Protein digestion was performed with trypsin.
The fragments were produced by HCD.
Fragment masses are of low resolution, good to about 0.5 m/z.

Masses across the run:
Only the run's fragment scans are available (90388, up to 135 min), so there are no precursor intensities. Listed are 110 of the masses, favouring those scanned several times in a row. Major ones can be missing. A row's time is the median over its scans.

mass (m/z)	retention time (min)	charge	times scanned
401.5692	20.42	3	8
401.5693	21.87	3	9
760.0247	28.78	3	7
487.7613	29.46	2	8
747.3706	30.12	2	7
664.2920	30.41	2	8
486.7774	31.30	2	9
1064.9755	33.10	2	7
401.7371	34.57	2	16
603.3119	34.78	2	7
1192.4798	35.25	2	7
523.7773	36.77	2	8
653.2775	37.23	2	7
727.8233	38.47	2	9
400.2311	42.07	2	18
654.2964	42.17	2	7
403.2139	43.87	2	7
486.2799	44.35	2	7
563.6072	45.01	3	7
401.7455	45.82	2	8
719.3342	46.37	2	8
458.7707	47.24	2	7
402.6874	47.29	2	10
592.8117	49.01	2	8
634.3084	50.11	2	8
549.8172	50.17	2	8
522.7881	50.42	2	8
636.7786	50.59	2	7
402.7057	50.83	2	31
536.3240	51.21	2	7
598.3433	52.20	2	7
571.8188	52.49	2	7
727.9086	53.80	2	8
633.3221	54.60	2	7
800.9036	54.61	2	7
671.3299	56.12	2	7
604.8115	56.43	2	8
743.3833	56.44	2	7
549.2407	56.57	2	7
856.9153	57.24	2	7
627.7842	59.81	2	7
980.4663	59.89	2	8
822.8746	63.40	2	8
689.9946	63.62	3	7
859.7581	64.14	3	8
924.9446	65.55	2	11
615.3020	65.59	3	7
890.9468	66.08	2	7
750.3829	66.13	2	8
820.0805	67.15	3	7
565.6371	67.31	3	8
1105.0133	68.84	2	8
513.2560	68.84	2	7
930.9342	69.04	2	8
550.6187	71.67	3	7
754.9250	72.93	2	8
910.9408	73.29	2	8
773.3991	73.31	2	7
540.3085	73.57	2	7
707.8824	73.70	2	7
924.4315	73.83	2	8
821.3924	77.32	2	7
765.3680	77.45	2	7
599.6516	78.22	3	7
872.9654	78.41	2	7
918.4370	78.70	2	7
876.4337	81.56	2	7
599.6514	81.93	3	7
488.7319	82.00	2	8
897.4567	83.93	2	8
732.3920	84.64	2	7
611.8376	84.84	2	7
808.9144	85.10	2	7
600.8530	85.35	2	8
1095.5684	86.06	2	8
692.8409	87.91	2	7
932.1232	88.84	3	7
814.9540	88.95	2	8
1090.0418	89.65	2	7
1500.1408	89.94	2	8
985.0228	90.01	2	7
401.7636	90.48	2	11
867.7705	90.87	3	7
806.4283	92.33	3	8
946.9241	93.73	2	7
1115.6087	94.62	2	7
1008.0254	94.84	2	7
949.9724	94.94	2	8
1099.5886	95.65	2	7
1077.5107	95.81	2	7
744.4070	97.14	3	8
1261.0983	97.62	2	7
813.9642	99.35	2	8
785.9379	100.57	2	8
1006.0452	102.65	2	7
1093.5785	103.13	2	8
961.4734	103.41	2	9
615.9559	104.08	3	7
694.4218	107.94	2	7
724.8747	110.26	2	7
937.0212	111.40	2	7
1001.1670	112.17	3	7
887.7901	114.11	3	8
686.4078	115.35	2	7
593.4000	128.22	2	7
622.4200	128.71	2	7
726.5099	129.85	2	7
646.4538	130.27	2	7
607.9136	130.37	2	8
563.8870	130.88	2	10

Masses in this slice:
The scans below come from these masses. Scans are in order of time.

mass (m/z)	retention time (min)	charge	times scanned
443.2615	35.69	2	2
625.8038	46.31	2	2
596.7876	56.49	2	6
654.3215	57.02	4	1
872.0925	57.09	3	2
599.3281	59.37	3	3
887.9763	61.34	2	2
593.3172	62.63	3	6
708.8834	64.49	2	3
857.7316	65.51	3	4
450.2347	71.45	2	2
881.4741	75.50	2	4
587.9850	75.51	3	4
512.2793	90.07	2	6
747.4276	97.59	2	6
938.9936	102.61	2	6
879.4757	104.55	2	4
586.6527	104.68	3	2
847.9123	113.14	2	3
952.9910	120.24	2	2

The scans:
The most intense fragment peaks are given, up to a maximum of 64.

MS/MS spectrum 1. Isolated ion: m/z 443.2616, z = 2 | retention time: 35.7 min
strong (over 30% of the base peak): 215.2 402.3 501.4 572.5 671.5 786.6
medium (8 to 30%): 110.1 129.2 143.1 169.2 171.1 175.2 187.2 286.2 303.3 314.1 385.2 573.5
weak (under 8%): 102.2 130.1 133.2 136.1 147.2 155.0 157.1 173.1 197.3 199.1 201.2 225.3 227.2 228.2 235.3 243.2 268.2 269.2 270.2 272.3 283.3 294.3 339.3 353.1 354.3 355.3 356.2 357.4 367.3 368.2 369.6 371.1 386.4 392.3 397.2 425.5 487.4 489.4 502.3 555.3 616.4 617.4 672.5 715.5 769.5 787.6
Candidate peptides:
1) VDVAVVQR	firm
Peak annotations: y1 = 175.2, a2 = 187.2, b2 = 215.2, a3 or y2-NH3 = 286.2, y2 = 303.3, b3 = 314.1, b4-H2O = 367.3, b4 = 385.2, b4 isotope = 386.4, y3 = 402.3, y4 = 501.4, y4 isotope = 502.3, y5 = 572.5, y5 isotope = 573.5, y6 = 671.5, y6 isotope = 672.5, y7-NH3 = 769.5, y7 = 786.6, y7 isotope = 787.6

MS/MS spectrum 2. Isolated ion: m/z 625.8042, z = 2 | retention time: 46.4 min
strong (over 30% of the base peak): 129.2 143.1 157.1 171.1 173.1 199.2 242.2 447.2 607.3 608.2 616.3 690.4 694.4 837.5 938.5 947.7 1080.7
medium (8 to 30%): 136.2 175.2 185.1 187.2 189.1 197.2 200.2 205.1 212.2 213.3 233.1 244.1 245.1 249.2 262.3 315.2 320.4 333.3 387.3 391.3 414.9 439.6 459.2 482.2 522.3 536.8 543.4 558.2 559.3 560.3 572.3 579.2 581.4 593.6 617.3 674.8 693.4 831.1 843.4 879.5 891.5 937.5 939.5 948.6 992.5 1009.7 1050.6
Candidate peptides:
1) GLAATFGGEGGGEK	firm
Peak annotations: y1-H2O = 129.2, a2 = 143.1, b2 = 171.1, b3 = 242.2, y3-H2O = 315.2, y3 = 333.3, y5 = 447.2, b6-H2O = 543.4, y6-NH3 = 559.3, y8 = 690.4, y9 = 837.5, b10-H2O = 843.4, y10 = 938.5, y10 isotope = 939.5, y11-NH3 = 992.5, y11 = 1009.7, y12 = 1080.7

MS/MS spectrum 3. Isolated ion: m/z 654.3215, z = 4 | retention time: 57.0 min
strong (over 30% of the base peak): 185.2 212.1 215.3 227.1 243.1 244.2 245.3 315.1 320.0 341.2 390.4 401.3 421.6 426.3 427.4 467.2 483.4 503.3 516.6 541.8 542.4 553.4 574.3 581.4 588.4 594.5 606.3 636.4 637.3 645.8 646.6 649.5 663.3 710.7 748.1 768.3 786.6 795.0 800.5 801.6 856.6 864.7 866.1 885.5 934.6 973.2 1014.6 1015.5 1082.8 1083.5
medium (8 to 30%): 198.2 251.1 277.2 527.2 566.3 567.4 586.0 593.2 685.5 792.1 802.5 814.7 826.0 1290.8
Candidate peptides:
1) KLNEGDEVEFEIEPGQN[+0.9840]GKGPQAK	good
Peak annotations: y5^2 = 251.1, b5 = 542.4, b10^2 = 581.4, y12^2 = 606.3, y13^2 = 663.3, y7 = 685.5, b7 = 786.6, y22^3 or y15-H2O^2 = 792.1, y8 = 800.5, b8 = 885.5, b9 = 1014.6, b9 isotope = 1015.5, y11 = 1082.8, b11 = 1290.8

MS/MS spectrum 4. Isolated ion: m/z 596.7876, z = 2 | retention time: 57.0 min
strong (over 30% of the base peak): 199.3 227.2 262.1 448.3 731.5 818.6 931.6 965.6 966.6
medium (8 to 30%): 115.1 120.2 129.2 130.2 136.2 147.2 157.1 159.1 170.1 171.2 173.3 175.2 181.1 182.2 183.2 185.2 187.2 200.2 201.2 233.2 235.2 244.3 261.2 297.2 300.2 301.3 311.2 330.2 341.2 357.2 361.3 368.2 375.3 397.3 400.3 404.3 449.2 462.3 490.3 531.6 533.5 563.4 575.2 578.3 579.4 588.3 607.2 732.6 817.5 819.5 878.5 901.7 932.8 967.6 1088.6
Candidate peptides:
1) NM[+15.9949]LSPADFGPK	firm
Peak annotations: imm(F) = 120.2, y1-H2O = 129.2, y1 = 147.2, y2-NH3 = 227.2, y2 = 244.3, b2 = 262.1, y3 = 301.3, b3-H2O = 357.2, b3 = 375.3, y4 = 448.3, y4 isotope = 449.2, b4 = 462.3, y5 = 563.4, y7 = 731.5, y7 isotope = 732.6, y8 = 818.6, y8 isotope = 819.5, y9 = 931.6, y9 isotope = 932.8

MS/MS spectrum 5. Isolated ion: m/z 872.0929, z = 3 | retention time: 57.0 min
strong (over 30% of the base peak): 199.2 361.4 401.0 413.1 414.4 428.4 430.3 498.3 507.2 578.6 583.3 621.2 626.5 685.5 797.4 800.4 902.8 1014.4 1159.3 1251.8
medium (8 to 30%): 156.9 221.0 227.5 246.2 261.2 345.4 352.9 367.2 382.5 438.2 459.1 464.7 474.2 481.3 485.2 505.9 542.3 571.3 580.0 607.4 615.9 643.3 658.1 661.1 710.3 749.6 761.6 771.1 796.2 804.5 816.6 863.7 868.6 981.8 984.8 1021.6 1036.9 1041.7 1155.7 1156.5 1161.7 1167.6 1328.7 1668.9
Candidate peptides: unassigned

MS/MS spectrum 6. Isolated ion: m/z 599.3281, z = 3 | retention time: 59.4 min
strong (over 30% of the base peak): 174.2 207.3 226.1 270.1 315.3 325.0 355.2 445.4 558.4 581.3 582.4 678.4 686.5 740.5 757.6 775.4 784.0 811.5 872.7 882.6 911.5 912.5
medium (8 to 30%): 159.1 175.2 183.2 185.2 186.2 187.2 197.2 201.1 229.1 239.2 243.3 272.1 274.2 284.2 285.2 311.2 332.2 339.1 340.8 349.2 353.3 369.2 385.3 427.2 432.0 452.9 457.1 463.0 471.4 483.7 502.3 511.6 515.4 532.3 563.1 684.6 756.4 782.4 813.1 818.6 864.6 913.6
Candidate peptides:
1) ASVKPDAAAIDAQLAQAR	firm
Peak annotations: b2 = 159.1, y1 = 175.2, y4 = 445.4, b10^2 = 463.0, y5 = 558.4, y6 = 686.5, b8 = 740.5, y7 = 757.6, b9 or b17^2 = 811.5, y8 = 872.7

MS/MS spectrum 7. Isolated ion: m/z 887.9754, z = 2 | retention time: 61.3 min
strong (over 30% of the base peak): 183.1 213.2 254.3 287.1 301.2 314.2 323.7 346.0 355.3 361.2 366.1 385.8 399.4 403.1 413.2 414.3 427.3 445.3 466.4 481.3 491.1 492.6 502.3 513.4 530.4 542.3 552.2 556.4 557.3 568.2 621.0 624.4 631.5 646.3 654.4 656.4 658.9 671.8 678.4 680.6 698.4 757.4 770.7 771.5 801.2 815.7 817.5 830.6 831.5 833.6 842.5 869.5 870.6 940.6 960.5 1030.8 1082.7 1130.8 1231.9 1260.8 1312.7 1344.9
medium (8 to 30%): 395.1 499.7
Candidate peptides:
1) VTETLTAVEVTTPATNK	good
Peak annotations: b4-H2O = 413.2, y5 = 530.4, y6 = 631.5, y8 = 831.5, y9 = 960.5, y11 = 1130.8, y12 = 1231.9, y13 = 1344.9

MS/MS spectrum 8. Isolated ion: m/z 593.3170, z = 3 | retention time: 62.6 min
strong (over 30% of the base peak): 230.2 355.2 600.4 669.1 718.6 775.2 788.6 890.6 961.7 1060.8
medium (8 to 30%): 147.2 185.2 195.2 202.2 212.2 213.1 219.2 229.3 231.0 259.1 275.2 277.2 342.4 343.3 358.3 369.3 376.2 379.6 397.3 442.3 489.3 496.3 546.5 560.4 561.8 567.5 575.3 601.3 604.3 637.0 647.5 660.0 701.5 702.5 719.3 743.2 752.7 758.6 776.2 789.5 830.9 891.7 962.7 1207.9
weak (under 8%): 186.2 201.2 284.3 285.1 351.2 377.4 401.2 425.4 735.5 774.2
Candidate peptides:
1) TQLVEM[+15.9949]VADQTGLTKK	firm
Peak annotations: y1 = 147.2, a2 = 202.2, b2-H2O = 212.2, b2-NH3 = 213.1, b2 = 230.2, y2 = 275.2, b3 = 343.3, y3-H2O = 358.3, y3 = 376.2, y3 isotope = 377.4, b4-NH3 = 425.4, b4 = 442.3, y4 = 489.3, y5 = 546.5, y11^2 = 604.3, y6 = 647.5, y12^2 = 669.1, b6-NH3 = 701.5, b6-NH3 isotope = 702.5, y13^2 = 718.6, b14^2 = 752.7, y7-NH3 = 758.6, y14^2 = 775.2, y8 = 890.6, y8 isotope = 891.7, y9 = 961.7, y9 isotope = 962.7, y10 = 1060.8, y11 = 1207.9

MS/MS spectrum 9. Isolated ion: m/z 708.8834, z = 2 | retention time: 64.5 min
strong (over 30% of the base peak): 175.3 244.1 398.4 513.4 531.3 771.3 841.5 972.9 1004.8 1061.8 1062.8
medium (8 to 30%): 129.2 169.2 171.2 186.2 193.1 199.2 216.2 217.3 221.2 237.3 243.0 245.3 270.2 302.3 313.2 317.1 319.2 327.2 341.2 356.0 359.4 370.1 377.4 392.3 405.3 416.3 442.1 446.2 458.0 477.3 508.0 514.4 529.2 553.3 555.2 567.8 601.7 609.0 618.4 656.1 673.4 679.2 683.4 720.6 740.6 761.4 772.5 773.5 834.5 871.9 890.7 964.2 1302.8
Candidate peptides:
1) AVGQGYTGGLGPLAR	firm
Peak annotations: b2 = 171.2, y1 = 175.3, y3 = 359.4, y5 = 513.4, y5 isotope = 514.4, y11^2 = 531.3, y14^2 = 673.4, y7 = 683.4, y8 = 740.6, y9 = 841.5, y10 = 1004.8, y11 = 1061.8, y11 isotope = 1062.8

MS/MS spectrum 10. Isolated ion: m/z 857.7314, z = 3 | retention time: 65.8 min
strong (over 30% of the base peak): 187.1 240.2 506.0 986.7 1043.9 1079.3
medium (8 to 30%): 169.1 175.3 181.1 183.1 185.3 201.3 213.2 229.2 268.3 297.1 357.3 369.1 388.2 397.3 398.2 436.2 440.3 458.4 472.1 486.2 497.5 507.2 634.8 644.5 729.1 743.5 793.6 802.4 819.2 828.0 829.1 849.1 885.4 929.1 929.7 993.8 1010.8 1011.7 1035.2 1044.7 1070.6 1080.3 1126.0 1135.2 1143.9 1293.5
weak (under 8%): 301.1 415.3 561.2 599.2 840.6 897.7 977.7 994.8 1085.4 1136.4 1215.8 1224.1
Candidate peptides:
1) EGVEANDSDEEEAADPIRGEVLAR	firm
Peak annotations: b2-H2O = 169.1, y1 = 175.3, b2 = 187.1, y2-NH3 = 229.2, b3-H2O = 268.3, b4-H2O = 397.3, b4 = 415.3, y4 = 458.4, b5 = 486.2, y9^2 = 506.0, y11^2 = 599.2, y12^2 = 634.8, y6 = 644.5, b8 = 802.4, y15-H2O^2 = 819.2, y15^2 = 828.0, y16^2 = 885.4, y17^2 = 929.1, y18-H2O^2 = 977.7, y18^2 = 986.7, y9 = 1010.8, y19^2 = 1043.9, y20^2 = 1079.3, y21^2 = 1143.9

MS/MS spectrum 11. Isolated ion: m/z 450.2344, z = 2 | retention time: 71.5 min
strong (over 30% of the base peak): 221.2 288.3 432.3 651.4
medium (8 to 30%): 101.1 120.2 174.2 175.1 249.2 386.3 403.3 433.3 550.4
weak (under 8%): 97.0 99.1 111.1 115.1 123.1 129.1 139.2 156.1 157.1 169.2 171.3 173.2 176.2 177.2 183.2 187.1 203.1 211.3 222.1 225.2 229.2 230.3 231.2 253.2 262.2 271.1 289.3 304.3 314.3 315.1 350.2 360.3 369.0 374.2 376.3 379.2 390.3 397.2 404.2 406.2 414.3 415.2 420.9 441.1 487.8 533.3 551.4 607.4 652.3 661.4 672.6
Candidate peptides:
1) TFTFDIR	firm
Peak annotations: imm(F) = 120.2, y1 = 175.1, a2 = 221.2, b2-H2O = 231.2, b2 = 249.2, y2 = 288.3, b3 = 350.2, y3-NH3 = 386.3, y3 = 403.3, y4-NH3 = 533.3, y4 = 550.4, y4 isotope = 551.4, y5 = 651.4, y5 isotope = 652.3

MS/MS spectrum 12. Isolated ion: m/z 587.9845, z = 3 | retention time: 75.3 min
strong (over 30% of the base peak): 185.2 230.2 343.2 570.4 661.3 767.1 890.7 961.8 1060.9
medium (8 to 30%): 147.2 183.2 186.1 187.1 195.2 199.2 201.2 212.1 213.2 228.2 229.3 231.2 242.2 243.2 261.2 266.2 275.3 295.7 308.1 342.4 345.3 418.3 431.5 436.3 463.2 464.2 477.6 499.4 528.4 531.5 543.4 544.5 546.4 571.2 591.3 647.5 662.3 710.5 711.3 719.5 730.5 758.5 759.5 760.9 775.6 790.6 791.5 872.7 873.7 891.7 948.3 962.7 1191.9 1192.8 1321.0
Against scan 8, the neutral mass is about 16.00 Da lighter. Shared peaks include scan 8's b3, y1, y2, y5, y6, y8, y9 and y10. Moved by the same mass, divided by the ion's charge: scan 8's y11 to 1191.9, y12^2 to 661.3, y13^2 to 710.5, y14^2 to 767.1.
Candidate peptides:
1) TQLVEMVADQTGLTKK	firm
Peak annotations: y1 = 147.2, b2-NH3 = 213.2, b2 = 230.2, y2 = 275.3, b3 = 343.2, y5-H2O = 528.4, y5 = 546.4, y6 = 647.5, y12^2 = 661.3, y13^2 = 710.5, y14^2 = 767.1, y7 = 775.6, b8 = 872.7, y8 = 890.7, y8 isotope = 891.7, y9 = 961.8, y9 isotope = 962.7, y10 = 1060.9, y11 = 1191.9, y11 isotope = 1192.8

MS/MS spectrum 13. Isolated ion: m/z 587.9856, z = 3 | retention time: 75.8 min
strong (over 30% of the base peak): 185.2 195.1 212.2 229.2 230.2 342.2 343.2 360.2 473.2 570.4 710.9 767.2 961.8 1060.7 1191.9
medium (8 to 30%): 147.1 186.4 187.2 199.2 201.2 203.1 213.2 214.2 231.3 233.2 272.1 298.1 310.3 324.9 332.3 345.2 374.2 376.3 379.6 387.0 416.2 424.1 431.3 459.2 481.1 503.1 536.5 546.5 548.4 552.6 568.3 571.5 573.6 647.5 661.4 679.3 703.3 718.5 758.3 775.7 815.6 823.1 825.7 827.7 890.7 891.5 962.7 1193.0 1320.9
Same precursor as scan 12. Shared peaks include that scan's y6, y7, y8, y9, y10, y11, y13^2 and y14^2.
Candidate peptides:
1) TQLVEMVADQTGLTKK	firm
Peak annotations: y1 = 147.1, b2-H2O = 212.2, b2 = 230.2, y3 = 376.3, y5 = 546.5, y6 = 647.5, y13^2 = 710.9, y14^2 = 767.2, y7 = 775.7, y8 = 890.7, y9 = 961.8, y9 isotope = 962.7, y10 = 1060.7, y11 = 1191.9, y11 isotope = 1193.0, y12 = 1320.9

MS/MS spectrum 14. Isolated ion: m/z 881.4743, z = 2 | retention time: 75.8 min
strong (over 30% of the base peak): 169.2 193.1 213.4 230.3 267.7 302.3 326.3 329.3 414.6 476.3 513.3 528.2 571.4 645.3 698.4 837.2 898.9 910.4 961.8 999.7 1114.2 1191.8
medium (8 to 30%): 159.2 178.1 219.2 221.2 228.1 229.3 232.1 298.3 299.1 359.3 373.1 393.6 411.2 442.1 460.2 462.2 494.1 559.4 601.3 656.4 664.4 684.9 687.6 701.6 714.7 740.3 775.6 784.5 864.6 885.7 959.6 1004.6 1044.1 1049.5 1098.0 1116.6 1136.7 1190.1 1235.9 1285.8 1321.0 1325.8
Same neutral mass as scan 13, at another charge and at about the same time. Shared peaks include that scan's b2, y7, y9, y11 and y12.
Candidate peptides:
1) TQLVEMVADQTGLTKK	good
Peak annotations: b2-NH3 = 213.4, b2 = 230.3, b3-NH3 = 326.3, y3-NH3 = 359.3, b5 = 571.4, y7 = 775.6, b7-NH3 = 784.5, y9 = 961.8, y11 = 1191.8, y12 = 1321.0

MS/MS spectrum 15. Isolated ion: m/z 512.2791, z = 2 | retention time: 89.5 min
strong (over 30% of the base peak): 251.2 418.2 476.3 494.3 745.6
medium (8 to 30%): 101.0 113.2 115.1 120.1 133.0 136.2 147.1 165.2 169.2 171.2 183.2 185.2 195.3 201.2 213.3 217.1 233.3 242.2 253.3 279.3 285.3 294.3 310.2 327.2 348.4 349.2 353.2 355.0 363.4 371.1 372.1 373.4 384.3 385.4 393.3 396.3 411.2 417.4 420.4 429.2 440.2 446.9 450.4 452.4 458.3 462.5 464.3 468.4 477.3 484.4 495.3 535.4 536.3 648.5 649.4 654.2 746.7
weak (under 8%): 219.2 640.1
Candidate peptides:
1) DYPLAAVFK	firm
Peak annotations: imm(F) = 120.1, imm(Y) = 136.2, y1 = 147.1, a2 = 251.2, b2 = 279.3, y2 = 294.3, a3 = 348.4, y3 = 393.3, y4 = 464.3, y5 = 535.4, y5 isotope = 536.3, y6 = 648.5, y6 isotope = 649.4, y7 = 745.6, y7 isotope = 746.7

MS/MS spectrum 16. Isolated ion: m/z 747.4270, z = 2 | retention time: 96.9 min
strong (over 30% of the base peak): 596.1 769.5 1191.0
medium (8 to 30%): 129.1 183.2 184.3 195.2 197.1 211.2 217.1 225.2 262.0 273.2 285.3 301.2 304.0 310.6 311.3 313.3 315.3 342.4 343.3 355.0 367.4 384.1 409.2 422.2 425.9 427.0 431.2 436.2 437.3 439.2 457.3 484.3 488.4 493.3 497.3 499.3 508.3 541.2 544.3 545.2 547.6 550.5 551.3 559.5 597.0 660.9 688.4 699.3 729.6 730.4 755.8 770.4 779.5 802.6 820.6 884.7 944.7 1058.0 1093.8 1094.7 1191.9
Candidate peptides:
1) GVFPPINPLPSLSR	good
Peak annotations: a2 = 129.1, y10^2 = 547.6, y5 = 559.5, y11^2 = 596.1, y7 = 769.5, y7 isotope = 770.4, y10 = 1093.8, y10 isotope = 1094.7, y11 = 1191.0, y11 isotope = 1191.9

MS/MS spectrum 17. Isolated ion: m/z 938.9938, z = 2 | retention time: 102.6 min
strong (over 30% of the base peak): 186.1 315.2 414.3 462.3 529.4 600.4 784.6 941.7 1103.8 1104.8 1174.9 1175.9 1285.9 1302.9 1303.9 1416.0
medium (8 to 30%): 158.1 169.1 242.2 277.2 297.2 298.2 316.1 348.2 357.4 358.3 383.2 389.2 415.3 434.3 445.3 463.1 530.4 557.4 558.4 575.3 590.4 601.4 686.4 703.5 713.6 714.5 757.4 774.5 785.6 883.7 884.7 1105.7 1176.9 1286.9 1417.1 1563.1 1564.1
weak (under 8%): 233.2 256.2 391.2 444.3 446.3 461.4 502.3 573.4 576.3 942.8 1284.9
Candidate peptides:
1) NAEFLQAYGVAIADGPLK	firm
Peak annotations: a2 = 158.1, b2-NH3 = 169.1, b2 = 186.1, y2-H2O = 242.2, b3-H2O = 297.2, b3-NH3 = 298.2, b3 = 315.2, y3 = 357.4, y4 = 414.3, y4 isotope = 415.3, a4 = 434.3, b4-H2O = 444.3, b4-NH3 = 445.3, b4 = 462.3, b4 isotope = 463.1, y5 = 529.4, y5 isotope = 530.4, b5-H2O = 557.4, b5 = 575.3, b5 isotope = 576.3, y6 = 600.4, y6 isotope = 601.4, b6-NH3 = 686.4, b6 = 703.5, y7 = 713.6, y7 isotope = 714.5, b7-NH3 = 757.4, b7 = 774.5, y8 = 784.6, y8 isotope = 785.6, y9 = 883.7, y9 isotope = 884.7, y11 = 1103.8, y11 isotope = 1104.8, y12 = 1174.9, y12 isotope = 1175.9, y13-H2O = 1284.9, y13 = 1302.9, y13 isotope = 1303.9, y14 = 1416.0, y14 isotope = 1417.1, y15 = 1563.1, y15 isotope = 1564.1

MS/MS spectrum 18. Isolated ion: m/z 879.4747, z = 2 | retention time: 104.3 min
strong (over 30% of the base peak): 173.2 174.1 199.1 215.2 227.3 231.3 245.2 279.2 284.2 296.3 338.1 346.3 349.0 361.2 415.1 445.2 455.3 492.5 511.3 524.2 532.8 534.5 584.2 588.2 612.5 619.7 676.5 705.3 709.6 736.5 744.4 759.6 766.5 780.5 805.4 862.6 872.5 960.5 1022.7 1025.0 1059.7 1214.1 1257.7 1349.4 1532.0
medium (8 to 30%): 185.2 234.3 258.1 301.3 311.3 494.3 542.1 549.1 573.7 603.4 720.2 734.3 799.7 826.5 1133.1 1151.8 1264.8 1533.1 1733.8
Candidate peptides:
1) IIAPVIEELAGQYEGR	firm
Peak annotations: b2 = 227.3, y3 = 361.2, b5 = 494.3, y4 = 524.2, y6 = 709.6, b7 = 736.5, y14^2 = 766.5, y7 = 780.5, y9 = 1022.7, y10 = 1151.8, y11 = 1264.8, y14 = 1532.0, y14 isotope = 1533.1

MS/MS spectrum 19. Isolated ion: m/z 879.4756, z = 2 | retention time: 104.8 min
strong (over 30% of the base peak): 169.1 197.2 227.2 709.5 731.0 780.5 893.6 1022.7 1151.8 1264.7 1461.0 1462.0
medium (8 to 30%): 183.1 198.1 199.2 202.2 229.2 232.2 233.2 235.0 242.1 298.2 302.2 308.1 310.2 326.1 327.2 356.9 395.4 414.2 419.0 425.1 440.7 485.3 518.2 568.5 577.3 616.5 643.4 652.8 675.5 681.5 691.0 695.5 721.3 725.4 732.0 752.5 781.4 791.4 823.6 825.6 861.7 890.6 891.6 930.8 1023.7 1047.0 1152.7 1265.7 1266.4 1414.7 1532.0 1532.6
Same precursor as scan 18. Recurring here: scan 18's b2, y6, y7, y9, y10, y11 and y14.
Candidate peptides:
1) IIAPVIEELAGQYEGR	firm
Peak annotations: a2 = 199.2, b2 = 227.2, y2 = 232.2, b3 = 298.2, b4 = 395.4, y6 = 709.5, y13^2 = 731.0, y7 = 780.5, y7 isotope = 781.4, y8 = 893.6, y9 = 1022.7, y9 isotope = 1023.7, y10 = 1151.8, y10 isotope = 1152.7, y11 = 1264.7, y11 isotope = 1265.7, y13 = 1461.0, y13 isotope = 1462.0, y14 = 1532.0

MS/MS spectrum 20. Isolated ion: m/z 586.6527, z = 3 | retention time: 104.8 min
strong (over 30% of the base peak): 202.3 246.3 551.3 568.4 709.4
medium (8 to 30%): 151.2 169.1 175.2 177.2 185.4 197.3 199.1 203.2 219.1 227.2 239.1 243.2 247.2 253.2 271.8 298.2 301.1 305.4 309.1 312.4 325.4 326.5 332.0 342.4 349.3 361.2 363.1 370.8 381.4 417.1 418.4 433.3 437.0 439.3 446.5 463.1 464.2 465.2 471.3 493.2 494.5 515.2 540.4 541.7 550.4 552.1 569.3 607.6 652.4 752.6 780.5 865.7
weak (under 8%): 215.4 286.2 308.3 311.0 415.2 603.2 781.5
The same neutral mass as scan 19, in a different charge state and at about the same time. The peaks in common include that scan's b2, b3, y6 and y7.
Candidate peptides:
1) IIAPVIEELAGQYEGR	firm
Peak annotations: y1 = 175.2, b2 = 227.2, b3 = 298.2, y3 = 361.2, b8^2 = 433.3, b5 = 494.5, b6 = 607.6, y5 = 652.4, y6 = 709.4, y7 = 780.5, y7 isotope = 781.5

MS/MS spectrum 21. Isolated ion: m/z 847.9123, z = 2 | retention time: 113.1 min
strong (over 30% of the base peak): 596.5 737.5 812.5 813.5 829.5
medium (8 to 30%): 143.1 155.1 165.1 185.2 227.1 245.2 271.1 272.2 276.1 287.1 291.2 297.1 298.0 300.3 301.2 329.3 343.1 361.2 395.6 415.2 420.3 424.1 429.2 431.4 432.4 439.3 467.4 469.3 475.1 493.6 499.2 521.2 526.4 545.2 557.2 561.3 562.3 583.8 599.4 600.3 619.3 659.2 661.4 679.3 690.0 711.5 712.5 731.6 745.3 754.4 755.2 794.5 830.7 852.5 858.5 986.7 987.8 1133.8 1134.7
Candidate peptides:
1) GLEDFFQFDPGAVPR	firm
Peak annotations: a2 = 143.1, y2 or a3 = 272.2, b3 = 300.3, b4 = 415.2, b5 = 562.3, y6 = 596.5, y7 = 711.5, y8 = 858.5, y9 = 986.7, y9 isotope = 987.8, y10 = 1133.8, y10 isotope = 1134.7

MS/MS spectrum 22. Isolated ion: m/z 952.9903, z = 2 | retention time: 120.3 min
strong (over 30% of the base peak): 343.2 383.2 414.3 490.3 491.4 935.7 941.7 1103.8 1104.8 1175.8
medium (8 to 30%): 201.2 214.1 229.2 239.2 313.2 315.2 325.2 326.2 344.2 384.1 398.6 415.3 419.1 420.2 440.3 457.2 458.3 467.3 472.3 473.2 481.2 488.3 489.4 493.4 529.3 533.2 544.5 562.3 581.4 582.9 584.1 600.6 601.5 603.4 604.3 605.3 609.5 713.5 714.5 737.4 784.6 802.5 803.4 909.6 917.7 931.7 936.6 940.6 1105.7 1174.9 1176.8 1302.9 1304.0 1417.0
Relative to scan 17, this peptide measures about 27.99 Da heavier. The peaks in common include that scan's y4, y5, y6, y7, y8, y11, y12 and y13. Moved by the same mass: that scan's b2 to 214.1, b3 to 343.2, b4 to 490.3, b5 to 603.4, b7 to 802.5.
Candidate peptides:
1) [+27.9949]-NAEFLQAYGVAIADGPLK	fair
Peak annotations: b2 = 214.1, a3 = 315.2, b3-H2O = 325.2, b3-NH3 = 326.2, b3 = 343.2, y4 = 414.3, b4-H2O = 472.3, b4-NH3 = 473.2, b4 = 490.3, y5 = 529.3, y6 = 600.6, b5 = 603.4, y7 = 713.5, b6-NH3 = 714.5, y8 = 784.6, b7 = 802.5, y10 = 940.6, y11 = 1103.8, y12 = 1174.9, y13 = 1302.9

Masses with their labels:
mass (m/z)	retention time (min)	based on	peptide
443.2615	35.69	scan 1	VDVAVVQR
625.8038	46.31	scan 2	GLAATFGGEGGGEK
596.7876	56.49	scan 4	NM[+15.9949]LSPADFGPK
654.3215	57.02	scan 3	KLNEGDEVEFEIEPGQN[+0.9840]GKGPQAK
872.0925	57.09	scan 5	unknown
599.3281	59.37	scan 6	ASVKPDAAAIDAQLAQAR
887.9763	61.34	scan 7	VTETLTAVEVTTPATNK
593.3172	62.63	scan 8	TQLVEM[+15.9949]VADQTGLTKK
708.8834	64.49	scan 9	AVGQGYTGGLGPLAR
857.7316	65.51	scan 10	EGVEANDSDEEEAADPIRGEVLAR
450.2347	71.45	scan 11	TFTFDIR
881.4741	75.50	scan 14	TQLVEMVADQTGLTKK
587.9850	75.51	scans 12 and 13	TQLVEMVADQTGLTKK
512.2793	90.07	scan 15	DYPLAAVFK
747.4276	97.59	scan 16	GVFPPINPLPSLSR
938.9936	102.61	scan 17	NAEFLQAYGVAIADGPLK
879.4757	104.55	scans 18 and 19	IIAPVIEELAGQYEGR
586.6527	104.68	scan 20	IIAPVIEELAGQYEGR
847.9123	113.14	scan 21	GLEDFFQFDPGAVPR
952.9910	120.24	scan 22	[+27.9949]-NAEFLQAYGVAIADGPLK (uncertain)